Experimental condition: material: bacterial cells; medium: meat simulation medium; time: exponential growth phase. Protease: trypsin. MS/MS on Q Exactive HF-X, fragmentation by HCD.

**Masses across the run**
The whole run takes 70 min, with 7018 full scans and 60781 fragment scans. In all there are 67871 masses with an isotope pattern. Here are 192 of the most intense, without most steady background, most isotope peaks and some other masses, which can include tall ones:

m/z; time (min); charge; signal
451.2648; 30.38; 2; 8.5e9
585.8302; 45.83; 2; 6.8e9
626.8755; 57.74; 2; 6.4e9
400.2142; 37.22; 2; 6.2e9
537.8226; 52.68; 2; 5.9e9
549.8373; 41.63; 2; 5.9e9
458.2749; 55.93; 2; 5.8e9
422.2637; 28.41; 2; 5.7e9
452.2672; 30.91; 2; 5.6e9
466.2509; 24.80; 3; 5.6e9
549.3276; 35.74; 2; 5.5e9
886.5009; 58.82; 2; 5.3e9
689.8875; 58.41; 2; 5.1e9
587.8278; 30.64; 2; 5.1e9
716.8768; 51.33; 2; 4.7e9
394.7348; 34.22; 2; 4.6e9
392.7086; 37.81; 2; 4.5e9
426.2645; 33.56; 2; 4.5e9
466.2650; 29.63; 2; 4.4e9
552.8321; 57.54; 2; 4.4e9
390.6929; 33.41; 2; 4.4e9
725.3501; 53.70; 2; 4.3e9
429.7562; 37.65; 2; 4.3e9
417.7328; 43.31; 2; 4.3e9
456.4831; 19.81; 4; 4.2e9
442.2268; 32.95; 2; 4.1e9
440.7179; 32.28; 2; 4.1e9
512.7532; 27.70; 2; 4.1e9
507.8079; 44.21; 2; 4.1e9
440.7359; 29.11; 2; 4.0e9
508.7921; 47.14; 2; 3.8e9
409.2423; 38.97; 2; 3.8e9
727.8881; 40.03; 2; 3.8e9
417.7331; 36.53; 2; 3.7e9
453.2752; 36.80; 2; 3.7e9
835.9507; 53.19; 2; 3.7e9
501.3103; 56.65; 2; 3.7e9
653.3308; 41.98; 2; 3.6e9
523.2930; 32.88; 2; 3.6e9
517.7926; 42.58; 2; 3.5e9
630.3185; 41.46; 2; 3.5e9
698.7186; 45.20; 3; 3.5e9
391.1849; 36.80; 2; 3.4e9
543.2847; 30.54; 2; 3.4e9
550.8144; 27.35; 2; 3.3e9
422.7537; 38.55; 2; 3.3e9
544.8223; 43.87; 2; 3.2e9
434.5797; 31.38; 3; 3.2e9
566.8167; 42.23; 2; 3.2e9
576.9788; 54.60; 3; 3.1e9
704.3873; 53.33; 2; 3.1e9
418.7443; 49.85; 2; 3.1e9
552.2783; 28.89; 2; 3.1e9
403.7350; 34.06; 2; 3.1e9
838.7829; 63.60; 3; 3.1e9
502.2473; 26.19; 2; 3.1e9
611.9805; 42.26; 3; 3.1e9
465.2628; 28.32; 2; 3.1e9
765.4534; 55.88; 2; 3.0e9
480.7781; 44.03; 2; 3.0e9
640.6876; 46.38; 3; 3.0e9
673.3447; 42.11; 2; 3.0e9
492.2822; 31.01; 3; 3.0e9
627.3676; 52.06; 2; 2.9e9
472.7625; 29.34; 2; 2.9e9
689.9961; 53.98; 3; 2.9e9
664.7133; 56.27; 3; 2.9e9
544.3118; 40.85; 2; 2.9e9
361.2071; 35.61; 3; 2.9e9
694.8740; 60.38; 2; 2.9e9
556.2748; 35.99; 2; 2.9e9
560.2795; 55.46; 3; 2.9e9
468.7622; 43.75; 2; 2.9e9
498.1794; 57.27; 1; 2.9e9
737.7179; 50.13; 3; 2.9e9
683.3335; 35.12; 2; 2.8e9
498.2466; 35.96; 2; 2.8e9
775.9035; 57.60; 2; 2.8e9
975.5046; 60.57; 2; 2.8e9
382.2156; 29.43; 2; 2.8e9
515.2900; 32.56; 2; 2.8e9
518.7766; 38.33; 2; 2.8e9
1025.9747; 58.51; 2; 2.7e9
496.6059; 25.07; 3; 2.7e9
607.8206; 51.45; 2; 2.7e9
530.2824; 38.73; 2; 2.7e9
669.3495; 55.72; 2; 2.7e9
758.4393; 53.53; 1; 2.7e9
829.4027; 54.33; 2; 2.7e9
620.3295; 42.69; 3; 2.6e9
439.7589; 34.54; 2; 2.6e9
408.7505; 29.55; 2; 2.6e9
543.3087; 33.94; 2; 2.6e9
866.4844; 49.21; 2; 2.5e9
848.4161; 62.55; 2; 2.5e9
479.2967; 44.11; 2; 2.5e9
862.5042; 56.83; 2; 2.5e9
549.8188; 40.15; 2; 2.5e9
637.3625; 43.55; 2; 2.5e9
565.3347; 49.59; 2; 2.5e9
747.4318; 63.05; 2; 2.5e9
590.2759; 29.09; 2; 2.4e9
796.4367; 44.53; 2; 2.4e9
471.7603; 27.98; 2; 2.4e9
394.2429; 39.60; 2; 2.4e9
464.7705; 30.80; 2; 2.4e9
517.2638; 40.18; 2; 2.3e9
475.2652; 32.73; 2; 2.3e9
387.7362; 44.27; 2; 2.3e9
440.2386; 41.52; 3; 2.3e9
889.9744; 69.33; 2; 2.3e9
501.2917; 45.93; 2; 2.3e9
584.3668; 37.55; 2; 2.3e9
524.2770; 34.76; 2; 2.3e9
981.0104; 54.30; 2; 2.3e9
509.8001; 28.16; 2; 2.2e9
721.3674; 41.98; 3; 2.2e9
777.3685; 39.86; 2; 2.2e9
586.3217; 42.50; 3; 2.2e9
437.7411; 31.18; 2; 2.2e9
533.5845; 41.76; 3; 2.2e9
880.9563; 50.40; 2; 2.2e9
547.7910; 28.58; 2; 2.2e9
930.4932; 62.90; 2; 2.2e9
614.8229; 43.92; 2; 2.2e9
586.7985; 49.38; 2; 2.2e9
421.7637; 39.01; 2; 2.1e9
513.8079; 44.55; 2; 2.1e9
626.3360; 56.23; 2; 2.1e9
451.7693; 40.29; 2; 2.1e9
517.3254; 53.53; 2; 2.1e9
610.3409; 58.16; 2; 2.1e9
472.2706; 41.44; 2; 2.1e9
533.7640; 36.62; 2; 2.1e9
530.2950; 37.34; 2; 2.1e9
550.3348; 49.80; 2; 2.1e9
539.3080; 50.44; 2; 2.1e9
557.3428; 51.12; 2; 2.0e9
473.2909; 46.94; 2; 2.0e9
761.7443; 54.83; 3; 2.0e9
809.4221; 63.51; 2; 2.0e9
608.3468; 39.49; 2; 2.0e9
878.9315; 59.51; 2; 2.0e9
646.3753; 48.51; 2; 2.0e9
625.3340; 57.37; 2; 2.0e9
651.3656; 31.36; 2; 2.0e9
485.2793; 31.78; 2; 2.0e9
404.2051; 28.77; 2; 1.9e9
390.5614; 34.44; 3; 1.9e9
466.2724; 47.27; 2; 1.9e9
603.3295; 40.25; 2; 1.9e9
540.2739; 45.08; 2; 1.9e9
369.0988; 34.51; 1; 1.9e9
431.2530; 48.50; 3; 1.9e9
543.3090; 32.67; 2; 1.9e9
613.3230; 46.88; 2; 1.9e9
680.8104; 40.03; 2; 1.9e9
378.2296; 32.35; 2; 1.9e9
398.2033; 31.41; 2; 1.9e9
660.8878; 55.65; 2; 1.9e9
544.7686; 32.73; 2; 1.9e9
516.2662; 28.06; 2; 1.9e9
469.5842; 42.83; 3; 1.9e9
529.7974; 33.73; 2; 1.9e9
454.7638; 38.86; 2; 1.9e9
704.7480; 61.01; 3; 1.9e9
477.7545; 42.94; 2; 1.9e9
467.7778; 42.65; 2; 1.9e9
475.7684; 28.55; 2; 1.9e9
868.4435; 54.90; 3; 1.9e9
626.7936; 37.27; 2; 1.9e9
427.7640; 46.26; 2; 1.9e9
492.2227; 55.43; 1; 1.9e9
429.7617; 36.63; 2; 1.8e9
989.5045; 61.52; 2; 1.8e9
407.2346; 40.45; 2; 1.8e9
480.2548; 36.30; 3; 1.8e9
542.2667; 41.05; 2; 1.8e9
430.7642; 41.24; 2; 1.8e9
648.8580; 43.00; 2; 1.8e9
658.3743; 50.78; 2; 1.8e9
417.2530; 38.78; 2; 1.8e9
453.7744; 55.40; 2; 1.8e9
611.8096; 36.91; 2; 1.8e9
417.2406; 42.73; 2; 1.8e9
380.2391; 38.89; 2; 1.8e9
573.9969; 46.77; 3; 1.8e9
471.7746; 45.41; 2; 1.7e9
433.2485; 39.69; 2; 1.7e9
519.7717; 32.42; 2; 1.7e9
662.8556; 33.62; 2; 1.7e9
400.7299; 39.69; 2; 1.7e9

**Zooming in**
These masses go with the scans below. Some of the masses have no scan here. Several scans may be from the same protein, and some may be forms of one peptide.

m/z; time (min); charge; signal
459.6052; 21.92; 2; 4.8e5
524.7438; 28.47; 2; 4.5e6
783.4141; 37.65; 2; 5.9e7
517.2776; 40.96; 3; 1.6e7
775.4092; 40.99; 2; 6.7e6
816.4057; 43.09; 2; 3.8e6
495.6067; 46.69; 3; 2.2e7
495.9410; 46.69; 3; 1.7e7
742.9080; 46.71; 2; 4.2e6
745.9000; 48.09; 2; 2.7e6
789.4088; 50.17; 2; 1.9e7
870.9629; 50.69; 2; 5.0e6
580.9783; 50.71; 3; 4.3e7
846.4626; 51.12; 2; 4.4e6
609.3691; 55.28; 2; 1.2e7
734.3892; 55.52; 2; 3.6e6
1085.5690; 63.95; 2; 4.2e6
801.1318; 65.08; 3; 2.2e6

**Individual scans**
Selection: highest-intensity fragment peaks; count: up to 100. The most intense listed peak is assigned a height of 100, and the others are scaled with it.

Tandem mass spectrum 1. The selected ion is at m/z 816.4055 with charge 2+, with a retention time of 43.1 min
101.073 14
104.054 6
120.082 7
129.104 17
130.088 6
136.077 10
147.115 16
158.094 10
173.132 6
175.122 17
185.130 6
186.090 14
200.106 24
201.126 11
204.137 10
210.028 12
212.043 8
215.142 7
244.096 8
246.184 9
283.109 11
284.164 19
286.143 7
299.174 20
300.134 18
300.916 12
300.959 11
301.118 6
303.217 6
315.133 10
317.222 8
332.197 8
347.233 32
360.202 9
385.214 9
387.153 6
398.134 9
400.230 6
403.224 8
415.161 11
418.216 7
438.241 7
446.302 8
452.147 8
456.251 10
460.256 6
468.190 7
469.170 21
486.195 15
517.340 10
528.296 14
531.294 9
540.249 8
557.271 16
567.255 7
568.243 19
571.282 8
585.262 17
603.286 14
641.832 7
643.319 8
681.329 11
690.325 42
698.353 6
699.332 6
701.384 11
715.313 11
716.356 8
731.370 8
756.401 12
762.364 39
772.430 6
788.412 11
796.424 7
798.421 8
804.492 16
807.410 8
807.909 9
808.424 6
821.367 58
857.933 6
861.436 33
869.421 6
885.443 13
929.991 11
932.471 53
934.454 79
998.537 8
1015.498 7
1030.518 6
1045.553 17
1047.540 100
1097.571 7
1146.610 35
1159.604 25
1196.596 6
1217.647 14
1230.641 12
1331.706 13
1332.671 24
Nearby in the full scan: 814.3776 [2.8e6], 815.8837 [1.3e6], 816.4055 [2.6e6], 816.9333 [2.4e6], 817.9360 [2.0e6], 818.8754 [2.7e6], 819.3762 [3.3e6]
Peak assignments:
y1 +R	175.122
y3 +NA	360.202
y5 +NE	603.286
y6 +S	690.325
y7 +M	821.367
y8 +L	934.454
y9 +I	1047.540
y10 +V	1146.610
y11 +A	1217.647
y12 +D	1332.671
b3 +NGQ	300.134
b4 +D	415.161
b5 +A	486.195
b6 +V	585.262
b7 +I	698.353
y1-NH3	158.094
y9-NH3	1030.518
b3-NH3	283.109
b4-NH3	398.134
b5-H2O	468.190
b5-NH3	469.170
b6-H2O	567.255
b6-NH3	568.243
b7-NH3	681.329
a6	557.271
int. DAV	286.143
int. GQD	301.118
int. QDA	315.133
Imm-Q	101.073
Imm-M	104.054
Rank 1: NGQDAVILMSNENAR
P(correct): 0.99

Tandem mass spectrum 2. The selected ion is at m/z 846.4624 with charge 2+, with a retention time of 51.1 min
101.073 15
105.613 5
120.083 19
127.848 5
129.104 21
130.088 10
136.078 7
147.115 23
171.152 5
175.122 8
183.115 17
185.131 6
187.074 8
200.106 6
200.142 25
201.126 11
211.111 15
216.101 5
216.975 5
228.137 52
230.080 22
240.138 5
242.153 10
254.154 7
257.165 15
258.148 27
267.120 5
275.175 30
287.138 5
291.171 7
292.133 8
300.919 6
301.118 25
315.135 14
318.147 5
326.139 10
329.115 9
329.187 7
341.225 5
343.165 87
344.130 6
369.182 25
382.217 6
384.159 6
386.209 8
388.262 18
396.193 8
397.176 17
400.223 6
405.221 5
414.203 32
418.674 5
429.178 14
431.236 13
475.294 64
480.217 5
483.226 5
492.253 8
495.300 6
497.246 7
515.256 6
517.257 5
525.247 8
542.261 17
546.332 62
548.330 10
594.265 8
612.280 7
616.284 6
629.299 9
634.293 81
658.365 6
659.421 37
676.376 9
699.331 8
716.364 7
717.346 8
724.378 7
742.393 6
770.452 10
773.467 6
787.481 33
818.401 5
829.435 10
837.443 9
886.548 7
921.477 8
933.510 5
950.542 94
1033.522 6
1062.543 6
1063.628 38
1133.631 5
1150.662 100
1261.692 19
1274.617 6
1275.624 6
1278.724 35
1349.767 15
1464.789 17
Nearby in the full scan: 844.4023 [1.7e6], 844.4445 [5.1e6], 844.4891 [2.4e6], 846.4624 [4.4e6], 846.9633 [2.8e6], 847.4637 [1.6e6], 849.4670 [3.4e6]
Peak assignments:
y1 +K	147.115
y2 +Q	275.175
y3 +I	388.262
y4 +S	475.294
y5 +A	546.332
y6 +I	659.421
y7 +Q	787.481
y8 +Y	950.542
y9 +L	1063.628
y10 +S	1150.662
y11 +Q	1278.724
y12 +A	1349.767
y13 +D	1464.789
b2 +LN	228.137
b3 +D	343.165
b4 +A	414.203
b5 +Q	542.261
b6 +S	629.299
y1-H2O	129.104
y1-NH3	130.088
y2-H2O	257.165
y2-NH3	258.148
y7-NH3	770.452
y8-NH3	933.510
y10-NH3	1133.631
y11-NH3	1261.692
y13-NH3^2	724.378
b2-NH3	211.111
b3-NH3	326.139
b4-H2O	396.193
b4-NH3	397.176
a2	200.142
a4	386.209
int. SL-H2O	183.115
int. IA	185.131
int. DA	187.074
int. AQ	200.106
int. SL	201.126
int. QS	216.101
int. ND	230.080
int. QI	242.153
int. AQS	287.138
int. YQ	292.133
int. NDA	301.118
int. DAQ	315.135
int. QSL	329.187
int. AQSL	400.223
int. LYQ	405.221
int. NDAQ	429.178
int. QSLY	492.253
Imm-Q	101.073
Imm-Y	136.078
Rank 1: LNDAQSLYQIASIQK
P(correct): 0.99

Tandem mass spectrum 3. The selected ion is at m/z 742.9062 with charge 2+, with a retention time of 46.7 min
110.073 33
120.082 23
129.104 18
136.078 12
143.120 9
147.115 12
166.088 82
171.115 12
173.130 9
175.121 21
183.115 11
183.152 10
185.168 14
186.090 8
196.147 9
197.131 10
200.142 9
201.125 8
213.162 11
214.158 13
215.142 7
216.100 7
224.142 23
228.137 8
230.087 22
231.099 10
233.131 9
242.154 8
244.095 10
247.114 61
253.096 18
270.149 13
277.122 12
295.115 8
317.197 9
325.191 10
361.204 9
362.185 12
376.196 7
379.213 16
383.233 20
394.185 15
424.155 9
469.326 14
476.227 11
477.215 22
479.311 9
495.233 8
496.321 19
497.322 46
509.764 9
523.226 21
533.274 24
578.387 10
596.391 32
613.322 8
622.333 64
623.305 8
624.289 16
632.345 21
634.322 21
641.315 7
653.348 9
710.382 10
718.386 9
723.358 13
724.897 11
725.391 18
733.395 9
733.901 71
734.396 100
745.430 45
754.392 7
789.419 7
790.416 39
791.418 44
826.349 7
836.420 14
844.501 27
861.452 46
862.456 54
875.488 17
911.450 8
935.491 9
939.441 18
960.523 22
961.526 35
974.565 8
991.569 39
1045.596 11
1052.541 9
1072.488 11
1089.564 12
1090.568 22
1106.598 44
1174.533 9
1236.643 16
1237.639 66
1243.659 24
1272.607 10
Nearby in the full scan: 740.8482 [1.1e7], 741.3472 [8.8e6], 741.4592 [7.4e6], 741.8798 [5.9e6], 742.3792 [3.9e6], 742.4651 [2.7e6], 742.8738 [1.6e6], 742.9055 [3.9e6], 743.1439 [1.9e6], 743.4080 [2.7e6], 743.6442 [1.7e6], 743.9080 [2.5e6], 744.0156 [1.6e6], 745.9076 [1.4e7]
Peak assignments:
y1 +R	175.121
y3 +AA	317.197
y5 +SE	533.274
y6 +V	632.345
y7 +L	745.430
y8 +V	844.501
y9 +F	991.569
y10 +D	1106.598
y11 +H	1243.659
y11^2	622.333
b2 +QL	242.154
b3 +H	379.213
b5 +DF	641.315
y10-NH3	1089.564
y11-H2O^2	613.322
b2-H2O	224.142
b3-H2O	361.204
b3-NH3	362.185
b4-H2O	476.227
b4-NH3	477.215
b5-H2O	623.305
b5-NH3	624.289
b6-NH3	723.358
a2	214.158
parent-H2O^2	733.901
parent-NH3^2	734.396
Imm-H	110.073
Imm-F	120.082
Rank 1: QLHDFVLVSEAAR
P(correct): 0.99

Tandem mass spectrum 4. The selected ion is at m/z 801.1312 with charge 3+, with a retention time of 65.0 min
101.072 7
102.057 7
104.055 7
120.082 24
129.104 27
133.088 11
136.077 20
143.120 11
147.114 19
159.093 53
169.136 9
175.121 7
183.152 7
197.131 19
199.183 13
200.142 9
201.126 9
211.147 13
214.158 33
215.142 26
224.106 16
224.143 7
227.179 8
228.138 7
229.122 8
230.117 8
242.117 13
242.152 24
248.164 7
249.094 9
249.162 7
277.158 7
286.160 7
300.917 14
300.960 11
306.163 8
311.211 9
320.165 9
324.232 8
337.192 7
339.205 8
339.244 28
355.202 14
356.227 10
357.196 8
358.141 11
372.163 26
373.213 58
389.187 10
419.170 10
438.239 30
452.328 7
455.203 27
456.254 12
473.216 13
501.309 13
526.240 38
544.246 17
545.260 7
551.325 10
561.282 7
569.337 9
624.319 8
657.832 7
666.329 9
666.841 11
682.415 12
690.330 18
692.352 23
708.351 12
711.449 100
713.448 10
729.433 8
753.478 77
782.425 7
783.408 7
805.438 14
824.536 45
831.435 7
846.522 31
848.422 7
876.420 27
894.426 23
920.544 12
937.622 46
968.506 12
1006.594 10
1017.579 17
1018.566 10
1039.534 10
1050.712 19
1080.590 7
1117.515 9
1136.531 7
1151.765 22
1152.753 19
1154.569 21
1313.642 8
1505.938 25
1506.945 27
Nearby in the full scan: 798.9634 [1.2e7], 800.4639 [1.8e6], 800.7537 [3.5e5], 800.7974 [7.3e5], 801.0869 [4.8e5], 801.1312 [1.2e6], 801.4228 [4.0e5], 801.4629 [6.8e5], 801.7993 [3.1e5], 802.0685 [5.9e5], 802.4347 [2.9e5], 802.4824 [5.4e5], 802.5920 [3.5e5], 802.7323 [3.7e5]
Peak assignments:
y1 +K	147.114
y3 +PE	373.213
y4 +K	501.309
y6 +PI	711.449
y6^2	356.227
y7 +L	824.536
y8 +I	937.622
y9 +I	1050.712
y10 +T	1151.765
y14	1505.938
y14^2	753.478
y15^2 +W	846.522
b2 +QL	242.152
b3 +M[Oxidation]	389.187
b5 +TA	561.282
b6 +F	708.351
b7 +W	894.426
y1-H2O	129.104
y3-H2O	355.202
b2-H2O	224.143
b3-NH3	372.163
b4-NH3	473.216
b5-NH3	544.246
b6-H2O	690.330
b7-H2O	876.420
b10-H2O	1117.515
a1	101.072
a2	214.158
int. LP-CO	183.152
int. LT-H2O	197.131
int. II-CO	199.183
int. SL	201.126
int. LP	211.147
int. LT	215.142
int. PGS-H2O	224.106
int. II	227.179
int. PGS	242.117
int. M[Oxidation]T	249.094
int. TAF	320.165
int. ILP	324.232
int. PIK	339.244
int. LPIK	452.328
int. PGSLT	456.254
int. PGSLTI	569.337
Imm-E	102.057
Imm-M	104.055
Imm-F	120.082
Imm-W	159.093
y14 isotope	1506.945
Rank 1: QLM[Oxidation]TAFWPGSLTIILPIKPEK with an M+2 precursor
P(correct): 0.99

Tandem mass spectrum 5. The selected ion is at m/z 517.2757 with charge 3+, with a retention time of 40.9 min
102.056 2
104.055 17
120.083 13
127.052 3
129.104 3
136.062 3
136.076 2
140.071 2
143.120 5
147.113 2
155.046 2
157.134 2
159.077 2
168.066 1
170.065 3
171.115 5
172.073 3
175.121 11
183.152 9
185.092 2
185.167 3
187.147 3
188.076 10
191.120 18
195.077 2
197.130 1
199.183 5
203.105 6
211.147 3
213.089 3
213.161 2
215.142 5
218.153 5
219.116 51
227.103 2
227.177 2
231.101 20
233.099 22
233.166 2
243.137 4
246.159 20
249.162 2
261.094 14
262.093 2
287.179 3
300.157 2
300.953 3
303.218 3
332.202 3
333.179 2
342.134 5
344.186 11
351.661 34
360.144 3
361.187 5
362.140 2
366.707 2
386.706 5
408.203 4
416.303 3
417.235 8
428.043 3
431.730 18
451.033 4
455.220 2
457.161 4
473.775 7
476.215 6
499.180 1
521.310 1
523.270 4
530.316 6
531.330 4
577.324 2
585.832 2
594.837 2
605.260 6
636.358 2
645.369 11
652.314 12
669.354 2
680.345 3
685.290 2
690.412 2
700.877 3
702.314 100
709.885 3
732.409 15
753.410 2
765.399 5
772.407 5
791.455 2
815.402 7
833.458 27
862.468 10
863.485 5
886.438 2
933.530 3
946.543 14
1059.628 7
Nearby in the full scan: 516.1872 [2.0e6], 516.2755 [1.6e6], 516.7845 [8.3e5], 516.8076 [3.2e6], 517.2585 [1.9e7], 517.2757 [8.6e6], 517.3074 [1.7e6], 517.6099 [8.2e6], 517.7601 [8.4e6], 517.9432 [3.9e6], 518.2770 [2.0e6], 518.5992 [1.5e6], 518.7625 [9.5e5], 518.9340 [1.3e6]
Peak assignments:
y1 +R	175.121
y2 +K	303.218
y3 +I	416.303
y4 +D	531.330
y5 +N	645.369
y6 +S	732.409
y6^2	366.707
y7 +T	833.458
y7^2	417.235
y8 +L	946.543
y8^2	473.775
y9 +L	1059.628
y9^2	530.316
y10^2 +E	594.837
y12^2 +ET	709.885
b2 +ME	261.094
b3 +T	362.140
y9-H2O^2	521.310
y10-H2O^2	585.832
y11-H2O^2	636.358
y12-H2O^2	700.877
a2	233.099
int. ETE-H2O	342.134
int. TEL	344.186
int. ETE	360.144
Imm-E	102.056
Imm-M	104.055
Rank 1: METELLTSNDIKR
P(correct): 0.99
Probably mixed in: FAIPEDDAR (2+, m/z 517.26): b2 219.116, y2 246.159, b3 332.202, y3 361.187, y4 476.215, y5 605.260, y6 702.314, y7 815.402, y8 886.438

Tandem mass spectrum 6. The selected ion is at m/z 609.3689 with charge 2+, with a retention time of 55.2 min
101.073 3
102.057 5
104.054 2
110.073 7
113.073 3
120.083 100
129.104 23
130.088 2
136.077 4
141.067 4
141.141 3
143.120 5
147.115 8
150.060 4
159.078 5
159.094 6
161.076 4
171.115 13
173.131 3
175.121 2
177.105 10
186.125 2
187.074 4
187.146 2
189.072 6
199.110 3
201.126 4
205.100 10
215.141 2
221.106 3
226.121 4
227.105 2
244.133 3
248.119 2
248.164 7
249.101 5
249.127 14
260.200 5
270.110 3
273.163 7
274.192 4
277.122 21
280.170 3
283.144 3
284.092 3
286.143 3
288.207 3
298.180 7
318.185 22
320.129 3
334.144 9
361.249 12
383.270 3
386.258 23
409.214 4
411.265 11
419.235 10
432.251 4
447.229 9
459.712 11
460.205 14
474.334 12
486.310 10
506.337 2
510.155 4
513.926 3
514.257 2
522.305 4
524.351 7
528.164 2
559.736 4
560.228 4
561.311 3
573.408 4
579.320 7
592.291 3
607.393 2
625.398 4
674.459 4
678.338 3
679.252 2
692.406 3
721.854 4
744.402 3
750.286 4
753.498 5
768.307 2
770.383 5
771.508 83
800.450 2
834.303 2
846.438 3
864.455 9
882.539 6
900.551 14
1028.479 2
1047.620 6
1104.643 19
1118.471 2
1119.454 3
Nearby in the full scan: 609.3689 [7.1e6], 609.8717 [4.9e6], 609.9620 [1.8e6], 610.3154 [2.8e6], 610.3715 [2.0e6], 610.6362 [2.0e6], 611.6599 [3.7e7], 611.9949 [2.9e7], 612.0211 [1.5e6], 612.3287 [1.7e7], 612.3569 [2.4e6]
Peak assignments:
y1 +K	147.115
y2 +T	248.164
y3 +L	361.249
y4 +I	474.334
y5 +V	573.408
y6 +T	674.459
y7 +P	771.508
y7^2	386.258
y8 +E	900.551
y9 +F	1047.620
y10 +G	1104.643
b2 +LG	171.115
b3 +F	318.185
b4 +E	447.229
b7 +PTV	744.402
y1-H2O	129.104
y1-NH3	130.088
y7-H2O	753.498
y8-H2O	882.539
a2	143.120
a4	419.235
int. TV-CO	173.131
int. GF-CO	177.105
int. LT-CO	187.146
int. PT	199.110
int. TV	201.126
int. GF	205.100
int. LT	215.141
int. EP	227.105
int. FE-CO	249.127
int. FE	277.122
int. PTV-H2O	280.170
int. PTV	298.180
int. GFE	334.144
int. PTVI	411.265
int. PTVIL	524.351
int. PTVILT	625.398
Imm-E	102.057
Imm-F	120.083
Rank 1: LGFEPTVILTK
P(correct): 0.99

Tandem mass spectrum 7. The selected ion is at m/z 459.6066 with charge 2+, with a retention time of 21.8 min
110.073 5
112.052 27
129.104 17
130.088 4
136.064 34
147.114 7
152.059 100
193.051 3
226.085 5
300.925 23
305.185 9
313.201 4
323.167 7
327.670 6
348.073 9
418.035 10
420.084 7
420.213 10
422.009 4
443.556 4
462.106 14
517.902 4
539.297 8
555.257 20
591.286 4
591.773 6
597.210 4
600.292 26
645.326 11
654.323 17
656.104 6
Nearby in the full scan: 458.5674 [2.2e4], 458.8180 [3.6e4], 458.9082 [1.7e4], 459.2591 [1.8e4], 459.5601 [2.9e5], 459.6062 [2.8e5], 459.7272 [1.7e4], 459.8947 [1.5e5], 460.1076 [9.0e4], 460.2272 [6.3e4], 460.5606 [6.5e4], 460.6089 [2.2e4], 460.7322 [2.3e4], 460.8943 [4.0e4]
Peak assignments: nothing assigned
Rank 1: not identified

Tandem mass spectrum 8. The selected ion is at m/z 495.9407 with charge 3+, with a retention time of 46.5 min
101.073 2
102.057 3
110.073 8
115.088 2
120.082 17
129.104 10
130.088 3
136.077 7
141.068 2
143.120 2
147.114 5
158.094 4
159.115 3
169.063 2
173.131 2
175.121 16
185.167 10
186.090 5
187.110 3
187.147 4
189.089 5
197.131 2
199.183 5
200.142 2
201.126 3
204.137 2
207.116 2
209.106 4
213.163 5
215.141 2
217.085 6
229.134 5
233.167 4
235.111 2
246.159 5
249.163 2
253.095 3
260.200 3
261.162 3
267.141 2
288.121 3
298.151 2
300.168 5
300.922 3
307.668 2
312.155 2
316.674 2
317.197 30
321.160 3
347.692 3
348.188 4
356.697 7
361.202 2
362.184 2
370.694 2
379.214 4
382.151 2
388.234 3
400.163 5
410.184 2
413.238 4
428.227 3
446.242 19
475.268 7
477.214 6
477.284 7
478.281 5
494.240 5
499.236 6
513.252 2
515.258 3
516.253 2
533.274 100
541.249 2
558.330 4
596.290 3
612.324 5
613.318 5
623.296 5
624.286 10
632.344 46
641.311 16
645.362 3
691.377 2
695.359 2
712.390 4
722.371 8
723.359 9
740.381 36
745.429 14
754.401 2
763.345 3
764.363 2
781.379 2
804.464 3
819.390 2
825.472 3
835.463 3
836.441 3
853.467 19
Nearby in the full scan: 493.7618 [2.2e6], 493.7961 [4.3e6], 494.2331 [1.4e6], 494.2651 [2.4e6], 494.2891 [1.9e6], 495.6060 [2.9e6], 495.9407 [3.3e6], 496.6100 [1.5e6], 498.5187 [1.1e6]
Peak assignments:
y1 +R	175.121
y2 +A	246.159
y3 +A	317.197
y4 +E	446.242
y5 +S	533.274
y5^2	267.141
y6 +V	632.344
y6^2	316.674
y7 +L	745.429
b3 +QLH	379.214
b4 +D	494.240
b5 +F	641.311
b5^2	321.160
b6 +V	740.381
b6^2	370.694
b7 +L	853.467
y1-NH3	158.094
y2-NH3	229.134
y3-NH3	300.168
y4-H2O	428.227
y5-NH3	516.253
y6-H2O^2	307.668
b3-H2O	361.202
b3-NH3	362.184
b4-NH3	477.214
b5-H2O	623.296
b5-NH3	624.286
b5-H2O^2	312.155
b6-H2O	722.371
b6-NH3	723.359
b7-H2O	835.463
b7-NH3	836.441
a1	101.073
a5	613.318
a6	712.390
a7	825.472
int. VS-CO	159.115
int. VL-CO	185.167
int. VS	187.110
int. SE-CO	189.089
int. VL	213.163
int. SE	217.085
int. HD	253.095
int. SEA	288.121
int. HDF	400.163
int. HDFV	499.236
int. LHDF	513.252
Imm-E	102.057
Imm-H	110.073
Imm-F	120.082
Rank 1: QLHDFVLVSEAAR with an M+1 precursor
P(correct): 0.99

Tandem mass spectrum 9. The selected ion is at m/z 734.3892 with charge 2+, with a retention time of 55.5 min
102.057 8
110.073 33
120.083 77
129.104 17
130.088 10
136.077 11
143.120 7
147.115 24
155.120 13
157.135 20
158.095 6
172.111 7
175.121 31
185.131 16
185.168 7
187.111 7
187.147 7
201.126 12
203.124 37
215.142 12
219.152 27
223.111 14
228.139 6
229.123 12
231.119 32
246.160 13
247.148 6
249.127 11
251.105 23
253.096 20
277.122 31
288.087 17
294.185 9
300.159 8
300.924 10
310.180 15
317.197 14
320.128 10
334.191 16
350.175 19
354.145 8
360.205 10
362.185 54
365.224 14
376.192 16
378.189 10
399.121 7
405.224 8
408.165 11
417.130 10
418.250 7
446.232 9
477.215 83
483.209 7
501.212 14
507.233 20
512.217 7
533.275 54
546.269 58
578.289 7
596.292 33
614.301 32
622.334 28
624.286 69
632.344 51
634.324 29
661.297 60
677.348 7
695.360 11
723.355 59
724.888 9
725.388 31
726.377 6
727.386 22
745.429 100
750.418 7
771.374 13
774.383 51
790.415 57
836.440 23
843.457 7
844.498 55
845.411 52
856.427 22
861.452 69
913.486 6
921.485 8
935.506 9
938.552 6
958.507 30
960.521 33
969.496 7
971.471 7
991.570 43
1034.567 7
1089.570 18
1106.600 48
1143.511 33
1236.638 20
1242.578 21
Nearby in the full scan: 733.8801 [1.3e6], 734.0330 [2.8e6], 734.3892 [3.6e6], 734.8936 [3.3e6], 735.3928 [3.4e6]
Compared with scan 3, this peptide measures about 17.03 Da lighter. Shared peaks include that scan's y3, y5, y6, y7, y8, y9, y10 and y11^2. Moved by the same mass: scan 3's b3 to 362.185, b5 to 624.286.
Peak assignments:
y1 +R	175.121
y2 +A	246.160
y3 +A	317.197
y5 +SE	533.275
y6 +V	632.344
y7 +L	745.429
y8 +V	844.498
y9 +F	991.570
y10 +D	1106.600
y11^2 +H	622.334
b3 +[Gln->pyro-Glu]-QLH	362.185
b4 +D	477.215
b5 +F	624.286
b6 +V	723.355
b7 +L	836.440
b8 +V	935.506
y1-NH3	158.095
y10-NH3	1089.570
a3	334.191
a5	596.292
a6	695.360
parent-H2O^2	725.388
int. VS	187.111
int. FV-CO	219.152
int. FV	247.148
int. HD	253.096
Imm-E	102.057
Imm-H	110.073
Imm-F	120.083
Rank 1: [Gln->pyro-Glu]-QLHDFVLVSEAAR
P(correct): 0.90

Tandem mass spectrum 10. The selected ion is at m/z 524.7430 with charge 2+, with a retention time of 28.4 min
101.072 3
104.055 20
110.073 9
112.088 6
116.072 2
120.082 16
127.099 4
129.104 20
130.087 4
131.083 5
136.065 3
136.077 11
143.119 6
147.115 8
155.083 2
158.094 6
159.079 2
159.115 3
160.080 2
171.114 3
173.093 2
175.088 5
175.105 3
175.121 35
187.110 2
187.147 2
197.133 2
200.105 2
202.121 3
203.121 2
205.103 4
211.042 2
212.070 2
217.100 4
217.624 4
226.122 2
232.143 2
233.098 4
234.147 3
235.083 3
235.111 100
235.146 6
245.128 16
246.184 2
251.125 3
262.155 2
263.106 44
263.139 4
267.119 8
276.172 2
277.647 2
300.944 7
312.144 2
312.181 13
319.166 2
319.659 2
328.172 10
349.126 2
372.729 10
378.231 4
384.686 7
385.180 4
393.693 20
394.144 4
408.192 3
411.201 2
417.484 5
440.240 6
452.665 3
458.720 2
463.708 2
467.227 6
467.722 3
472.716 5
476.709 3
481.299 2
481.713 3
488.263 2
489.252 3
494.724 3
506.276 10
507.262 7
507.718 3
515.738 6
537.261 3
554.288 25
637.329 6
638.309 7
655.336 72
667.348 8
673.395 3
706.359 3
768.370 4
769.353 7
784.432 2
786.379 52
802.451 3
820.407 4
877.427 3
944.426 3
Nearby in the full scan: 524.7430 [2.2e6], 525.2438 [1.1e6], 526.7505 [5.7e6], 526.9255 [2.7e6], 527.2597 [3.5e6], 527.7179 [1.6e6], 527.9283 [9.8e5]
Peak assignments:
y1 +R	175.121
y2 +H	312.181
y3 +Q	440.240
y4 +N	554.288
y4^2	277.647
y5 +T	655.336
y5^2	328.172
y6 +M	786.379
y6^2	393.693
y7^2 +F	467.227
b2 +DF	263.106
y1-NH3	158.094
y4-NH3	537.261
y5-H2O	637.329
y5-NH3	638.309
y5-H2O^2	319.166
y5-NH3^2	319.659
y6-H2O	768.370
y6-NH3	769.353
y6-H2O^2	384.686
y6-NH3^2	385.180
a2	235.111
parent-H2O^2	515.738
int. MT-CO	205.103
int. MT	233.098
Imm-Q	101.072
Imm-M	104.055
Imm-H	110.073
Imm-R-NH3	112.088
Imm-F	120.082
Rank 1: DFMTNQHR
P(correct): 0.99

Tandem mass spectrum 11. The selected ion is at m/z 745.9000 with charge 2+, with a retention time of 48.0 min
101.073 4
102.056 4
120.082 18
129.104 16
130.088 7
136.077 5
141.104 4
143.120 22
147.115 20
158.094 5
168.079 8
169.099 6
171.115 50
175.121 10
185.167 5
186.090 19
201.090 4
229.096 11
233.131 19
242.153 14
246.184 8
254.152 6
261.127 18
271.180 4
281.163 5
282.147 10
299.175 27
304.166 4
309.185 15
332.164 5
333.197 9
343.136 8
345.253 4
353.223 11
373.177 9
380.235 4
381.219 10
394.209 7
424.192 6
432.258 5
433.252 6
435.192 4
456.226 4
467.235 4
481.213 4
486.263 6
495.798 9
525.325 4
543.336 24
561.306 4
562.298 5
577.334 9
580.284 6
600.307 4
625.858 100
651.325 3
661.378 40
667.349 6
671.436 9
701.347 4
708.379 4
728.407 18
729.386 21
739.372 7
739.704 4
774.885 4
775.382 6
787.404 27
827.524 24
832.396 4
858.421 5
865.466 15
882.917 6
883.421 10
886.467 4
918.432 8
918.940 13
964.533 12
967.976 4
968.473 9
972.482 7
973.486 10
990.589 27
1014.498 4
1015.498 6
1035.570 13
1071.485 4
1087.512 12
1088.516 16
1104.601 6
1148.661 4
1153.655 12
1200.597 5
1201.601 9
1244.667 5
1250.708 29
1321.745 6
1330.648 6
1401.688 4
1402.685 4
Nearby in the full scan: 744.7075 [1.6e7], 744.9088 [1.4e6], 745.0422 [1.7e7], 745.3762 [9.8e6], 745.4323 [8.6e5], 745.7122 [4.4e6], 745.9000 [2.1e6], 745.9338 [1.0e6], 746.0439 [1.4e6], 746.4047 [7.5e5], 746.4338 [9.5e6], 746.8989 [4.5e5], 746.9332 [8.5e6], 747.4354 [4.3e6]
Peak assignments:
y1 +R	175.121
y7	865.466
y8 +V	964.533
y9 +A	1035.570
y10 +L	1148.661
b2 +NN	229.096
b3 +N	343.136
b4 +L	456.226
y1-NH3	158.094
y2-NH3	271.180
Imm-Q	101.073
Imm-F	120.082
Rank 1: NNNLAVSFNTQLR
P(correct): 0.80
Could also be: none of these (0.20)

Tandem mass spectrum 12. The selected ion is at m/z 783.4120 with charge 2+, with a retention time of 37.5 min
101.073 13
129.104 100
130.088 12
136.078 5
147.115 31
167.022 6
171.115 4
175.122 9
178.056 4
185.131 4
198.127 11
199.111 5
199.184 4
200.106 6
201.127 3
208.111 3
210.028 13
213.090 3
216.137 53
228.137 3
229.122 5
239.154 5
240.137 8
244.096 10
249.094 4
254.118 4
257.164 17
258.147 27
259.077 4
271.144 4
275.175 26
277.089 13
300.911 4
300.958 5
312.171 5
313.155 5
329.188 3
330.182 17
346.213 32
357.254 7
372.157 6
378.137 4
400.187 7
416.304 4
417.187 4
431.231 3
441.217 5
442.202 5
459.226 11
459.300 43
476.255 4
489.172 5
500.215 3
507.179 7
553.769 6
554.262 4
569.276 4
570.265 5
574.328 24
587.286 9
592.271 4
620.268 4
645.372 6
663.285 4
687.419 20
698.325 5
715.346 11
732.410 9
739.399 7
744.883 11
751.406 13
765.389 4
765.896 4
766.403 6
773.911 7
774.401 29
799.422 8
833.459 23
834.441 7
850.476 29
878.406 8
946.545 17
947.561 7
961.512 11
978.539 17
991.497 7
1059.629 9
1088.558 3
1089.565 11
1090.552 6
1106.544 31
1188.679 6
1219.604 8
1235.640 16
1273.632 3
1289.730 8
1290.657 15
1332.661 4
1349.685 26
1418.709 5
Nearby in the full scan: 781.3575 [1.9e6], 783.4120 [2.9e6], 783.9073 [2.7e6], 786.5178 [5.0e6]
Peak assignments:
y1 +K	147.115
y2 +Q	275.175
y3 +A	346.213
y4 +L	459.300
y5 +D	574.328
y6 +L	687.419
y7 +Y	850.476
y8 +Q	978.539
y10 +EQ	1235.640
y11 +N	1349.685
y12^2 +K	739.399
b2 +SK	216.137
b3 +N	330.182
b4 +E	459.226
b5 +Q	587.286
b6 +Q	715.346
b7 +Y	878.406
b8 +L	991.497
b9^2 +D	553.769
b10 +L	1219.604
b11 +A	1290.657
b12 +Q	1418.709
y1-H2O	129.104
y1-NH3	130.088
y2-H2O	257.164
y2-NH3	258.147
y3-NH3	329.188
y7-NH3	833.459
y8-NH3	961.512
y9-NH3	1089.565
y11-NH3	1332.661
b2-H2O	198.127
b2-NH3	199.111
b3-H2O	312.171
b3-NH3	313.155
b4-H2O	441.217
b4-NH3	442.202
b5-H2O	569.276
b5-NH3	570.265
b6-NH3	698.325
b11-NH3	1273.632
a4	431.231
parent-H2O^2	773.911
parent-NH3^2	774.401
int. LA	185.131
int. AQ	200.106
int. LD-CO	201.127
int. LD	229.122
int. NE	244.096
int. NEQ	372.157
int. NEQQ	500.215
Imm-Q	101.073
Imm-Y	136.078
Rank 1: SKNEQQYLDLAQK with an M+1 precursor
P(correct): 0.90
Probably mixed in: M[Oxidation]ETELLTSNDIKR (2+, m/z 783.40): y1 175.122, b2 277.089, b3 378.137, y3 416.304, b4 507.179, b5 620.268, y5 645.372, y6 732.410, y8 946.545, y9 1059.629, y10 1188.679, y11 1289.730

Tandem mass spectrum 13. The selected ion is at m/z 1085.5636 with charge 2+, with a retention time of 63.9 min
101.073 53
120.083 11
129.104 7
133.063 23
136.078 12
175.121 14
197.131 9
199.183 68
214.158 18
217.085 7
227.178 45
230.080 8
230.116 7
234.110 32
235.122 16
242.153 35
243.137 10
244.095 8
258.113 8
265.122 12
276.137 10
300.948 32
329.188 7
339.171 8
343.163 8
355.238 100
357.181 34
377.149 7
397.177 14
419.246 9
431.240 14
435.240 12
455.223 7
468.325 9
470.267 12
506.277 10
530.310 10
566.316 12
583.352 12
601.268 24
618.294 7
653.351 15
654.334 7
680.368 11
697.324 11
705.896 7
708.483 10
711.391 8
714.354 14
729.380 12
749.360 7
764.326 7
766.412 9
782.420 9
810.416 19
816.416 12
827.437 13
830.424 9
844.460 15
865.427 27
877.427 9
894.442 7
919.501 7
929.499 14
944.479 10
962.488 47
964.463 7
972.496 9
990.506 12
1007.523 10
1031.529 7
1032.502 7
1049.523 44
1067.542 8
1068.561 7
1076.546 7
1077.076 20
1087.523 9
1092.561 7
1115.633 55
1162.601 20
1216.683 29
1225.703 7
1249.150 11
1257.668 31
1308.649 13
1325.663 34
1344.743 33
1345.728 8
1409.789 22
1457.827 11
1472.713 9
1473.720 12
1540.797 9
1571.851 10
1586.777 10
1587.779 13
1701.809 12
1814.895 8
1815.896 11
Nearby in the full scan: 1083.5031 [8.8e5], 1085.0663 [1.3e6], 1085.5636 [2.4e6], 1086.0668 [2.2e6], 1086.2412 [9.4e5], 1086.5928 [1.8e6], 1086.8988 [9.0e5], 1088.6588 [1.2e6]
Peak assignments: nothing assigned
Rank 1: no peptide assigned

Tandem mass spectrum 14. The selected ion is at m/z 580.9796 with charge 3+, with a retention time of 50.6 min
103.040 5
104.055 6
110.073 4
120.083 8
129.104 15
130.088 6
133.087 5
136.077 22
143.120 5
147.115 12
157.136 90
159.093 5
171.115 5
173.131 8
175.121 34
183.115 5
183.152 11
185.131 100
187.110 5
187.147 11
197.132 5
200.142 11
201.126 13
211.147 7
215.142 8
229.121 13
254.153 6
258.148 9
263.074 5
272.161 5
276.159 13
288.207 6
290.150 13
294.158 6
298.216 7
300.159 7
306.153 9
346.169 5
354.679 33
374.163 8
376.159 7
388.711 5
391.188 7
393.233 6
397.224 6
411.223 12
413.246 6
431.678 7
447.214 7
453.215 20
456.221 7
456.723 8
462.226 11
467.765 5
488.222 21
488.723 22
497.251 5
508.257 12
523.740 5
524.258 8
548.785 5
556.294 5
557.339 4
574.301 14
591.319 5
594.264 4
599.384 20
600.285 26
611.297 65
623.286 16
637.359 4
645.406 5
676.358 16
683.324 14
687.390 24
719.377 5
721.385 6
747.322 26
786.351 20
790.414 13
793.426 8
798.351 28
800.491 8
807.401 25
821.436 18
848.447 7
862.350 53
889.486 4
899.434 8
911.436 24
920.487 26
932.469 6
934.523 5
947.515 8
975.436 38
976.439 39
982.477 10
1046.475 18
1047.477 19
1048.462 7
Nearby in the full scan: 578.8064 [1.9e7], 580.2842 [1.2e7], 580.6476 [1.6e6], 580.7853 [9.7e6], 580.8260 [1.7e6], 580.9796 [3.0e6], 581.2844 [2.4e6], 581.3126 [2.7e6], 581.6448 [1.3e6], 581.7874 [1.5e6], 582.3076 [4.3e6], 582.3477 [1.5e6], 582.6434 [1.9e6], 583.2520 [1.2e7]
Peak assignments:
y1 +K	147.115
y2 +E	276.159
y3 +D	391.188
y4 +A	462.226
y6 +TI	676.358
y7 +M	807.401
y8 +I	920.487
b5	497.251
b6 +N	611.297
b6^2	306.153
b7^2 +P	354.679
b8 +L	821.436
b8^2	411.223
b9 +I	934.523
b9^2	467.765
y1-H2O	129.104
y1-NH3	130.088
y2-H2O	258.148
y3-NH3	374.163
b3-NH3	294.158
b6-NH3	594.264
b7-NH3^2	346.169
int. IAD	300.159
Imm-M	104.055
Rank 1: GRPADNPLIMTIADEK
P(correct): 0.99
Probably mixed in: LALDM[Oxidation]FYDR (2+, m/z 580.28): y1 175.121, b2 185.131, y2 290.150, b3 298.216, b4 413.246, y3 453.215, y4 600.285, y5 747.322, y6 862.350, y7 975.436, y8 1046.475

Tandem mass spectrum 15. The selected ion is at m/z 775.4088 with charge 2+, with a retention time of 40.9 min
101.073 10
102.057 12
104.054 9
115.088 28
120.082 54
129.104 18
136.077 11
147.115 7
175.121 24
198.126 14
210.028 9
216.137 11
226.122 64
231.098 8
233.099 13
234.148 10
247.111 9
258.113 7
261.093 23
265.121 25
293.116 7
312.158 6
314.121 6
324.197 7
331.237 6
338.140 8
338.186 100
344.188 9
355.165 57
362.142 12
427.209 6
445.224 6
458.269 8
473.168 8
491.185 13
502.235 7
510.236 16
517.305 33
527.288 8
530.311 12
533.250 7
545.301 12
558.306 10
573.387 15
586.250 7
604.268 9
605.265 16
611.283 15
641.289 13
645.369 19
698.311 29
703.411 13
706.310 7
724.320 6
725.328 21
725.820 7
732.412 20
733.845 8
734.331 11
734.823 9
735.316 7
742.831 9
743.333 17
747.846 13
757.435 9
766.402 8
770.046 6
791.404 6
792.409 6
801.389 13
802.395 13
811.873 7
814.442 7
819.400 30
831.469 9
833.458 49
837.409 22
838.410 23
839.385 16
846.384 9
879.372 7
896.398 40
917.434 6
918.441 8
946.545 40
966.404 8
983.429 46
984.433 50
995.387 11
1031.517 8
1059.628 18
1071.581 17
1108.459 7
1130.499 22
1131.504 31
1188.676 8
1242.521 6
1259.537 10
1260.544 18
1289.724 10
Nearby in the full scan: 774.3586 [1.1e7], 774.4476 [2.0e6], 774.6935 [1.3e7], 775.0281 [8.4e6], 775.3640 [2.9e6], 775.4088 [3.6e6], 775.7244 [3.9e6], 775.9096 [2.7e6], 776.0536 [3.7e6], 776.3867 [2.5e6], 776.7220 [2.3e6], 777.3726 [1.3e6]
Same neutral mass as scan 5, at another charge and at about the same time. The peaks in common include that scan's b3, y1, y5, y6, y7, y8, y9 and y9^2.
Peak assignments:
y1 +R	175.121
y5	645.369
y6 +S	732.412
y7 +T	833.458
y8 +L	946.545
y9 +L	1059.628
y9^2	530.311
y10 +E	1188.676
y11 +T	1289.724
b2 +ME	261.093
b3 +T	362.142
b4 +E	491.185
b5 +L	604.268
a2	233.099
parent-H2O^2	766.402
Imm-E	102.057
Imm-M	104.054
Rank 1: METELLTSNDIKR
P(correct): 0.99

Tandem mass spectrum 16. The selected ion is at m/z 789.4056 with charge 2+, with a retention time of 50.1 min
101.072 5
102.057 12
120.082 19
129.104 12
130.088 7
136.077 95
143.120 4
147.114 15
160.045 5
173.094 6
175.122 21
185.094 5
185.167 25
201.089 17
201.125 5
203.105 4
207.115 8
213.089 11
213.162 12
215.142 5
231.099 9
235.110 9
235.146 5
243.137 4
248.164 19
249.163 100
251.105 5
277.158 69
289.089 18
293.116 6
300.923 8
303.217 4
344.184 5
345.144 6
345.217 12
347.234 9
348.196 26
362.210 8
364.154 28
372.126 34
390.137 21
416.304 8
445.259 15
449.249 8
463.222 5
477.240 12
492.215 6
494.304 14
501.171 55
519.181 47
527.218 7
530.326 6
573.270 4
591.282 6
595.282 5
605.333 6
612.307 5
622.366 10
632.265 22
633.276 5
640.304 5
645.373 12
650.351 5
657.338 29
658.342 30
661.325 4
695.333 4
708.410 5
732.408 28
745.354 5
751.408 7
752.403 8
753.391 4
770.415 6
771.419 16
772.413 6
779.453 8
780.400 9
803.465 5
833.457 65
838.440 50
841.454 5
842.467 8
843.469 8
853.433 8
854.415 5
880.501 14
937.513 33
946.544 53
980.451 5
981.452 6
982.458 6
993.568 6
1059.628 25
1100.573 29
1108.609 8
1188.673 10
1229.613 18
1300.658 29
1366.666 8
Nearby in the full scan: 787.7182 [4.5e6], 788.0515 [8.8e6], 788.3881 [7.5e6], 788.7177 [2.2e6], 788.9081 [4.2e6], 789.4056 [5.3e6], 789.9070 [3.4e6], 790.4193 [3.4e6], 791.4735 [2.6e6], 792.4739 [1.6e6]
Relative to scan 5, the neutral mass is about 27.99 Da heavier. Shared peaks include that scan's y1, y2, y3, y5, y6, y7, y8 and y9. Shifted by that mass: scan 5's b2 to 289.089, b3 to 390.137.
Peak assignments:
y1 +R	175.122
y2 +K	303.217
y3 +I	416.304
y5 +ND	645.373
y6 +S	732.408
y7 +T	833.457
y8 +L	946.544
y9 +L	1059.628
y10 +E	1188.673
b1 +[Formyl]-M	160.045
b2 +E	289.089
b3 +T	390.137
b4 +E	519.181
b5 +L	632.265
b6 +L	745.354
b3-H2O	372.126
b4-H2O	501.171
parent-H2O^2	780.400
int. TEL	344.184
Imm-E	102.057
Rank 1: [Formyl]-METELLTSNDIKR
P(correct): 0.90

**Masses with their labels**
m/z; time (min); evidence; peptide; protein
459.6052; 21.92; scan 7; no label; -
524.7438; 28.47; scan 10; DFMTNQHR; Serine hydrolase (A0AB35FY65)
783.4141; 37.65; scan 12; SKNEQQYLDLAQK with an M+1 precursor; thyA
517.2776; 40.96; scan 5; METELLTSNDIKR; Threonylcarbamoyl-AMP synthase (A0AB35G1F5)
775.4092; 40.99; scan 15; METELLTSNDIKR; Threonylcarbamoyl-AMP synthase (A0AB35G1F5)
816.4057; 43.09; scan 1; NGQDAVILMSNENAR; a variant or close relative of Serine hydrolase (A0AB35FY65)
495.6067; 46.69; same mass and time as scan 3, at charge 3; QLHDFVLVSEAAR; Threonylcarbamoyl-AMP synthase (A0AB35G1F5)
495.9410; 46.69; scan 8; QLHDFVLVSEAAR with an M+1 precursor; Threonylcarbamoyl-AMP synthase (A0AB35G1F5)
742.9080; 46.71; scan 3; QLHDFVLVSEAAR; Threonylcarbamoyl-AMP synthase (A0AB35G1F5)
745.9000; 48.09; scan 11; NNNLAVSFNTQLR (uncertain); Serine hydrolase (A0AB35FY65), if the peptide is right
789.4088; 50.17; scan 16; [Formyl]-METELLTSNDIKR; Threonylcarbamoyl-AMP synthase (A0AB35G1F5)
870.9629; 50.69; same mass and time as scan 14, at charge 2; GRPADNPLIMTIADEK; Threonylcarbamoyl-AMP synthase (A0AB35G1F5)
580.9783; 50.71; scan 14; GRPADNPLIMTIADEK; Threonylcarbamoyl-AMP synthase (A0AB35G1F5)
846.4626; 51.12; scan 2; LNDAQSLYQIASIQK; Serine hydrolase (A0AB35FY65)
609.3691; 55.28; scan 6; LGFEPTVILTK; a variant or close relative of Serine hydrolase (A0AB35FY65)
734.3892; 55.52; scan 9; [Gln->pyro-Glu]-QLHDFVLVSEAAR; Threonylcarbamoyl-AMP synthase (A0AB35G1F5)
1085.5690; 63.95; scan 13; no label; -
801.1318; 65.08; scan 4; QLM[Oxidation]TAFWPGSLTIILPIKPEK with an M+2 precursor; Threonylcarbamoyl-AMP synthase (A0AB35G1F5)

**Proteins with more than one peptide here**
- Scans 1, 2, 6 and 10: 4 peptides of Serine hydrolase (KII88_01825, A0AB35FY65) or of its close relatives. Scan 11 may belong here too.
- Scans 3, 4, 5, 8, 9, 14, 15 and 16: 4 peptides of Threonylcarbamoyl-AMP synthase (KII88_08925, A0AB35G1F5). These scans cover residues 1-13 and 52-101 of its 335 residues.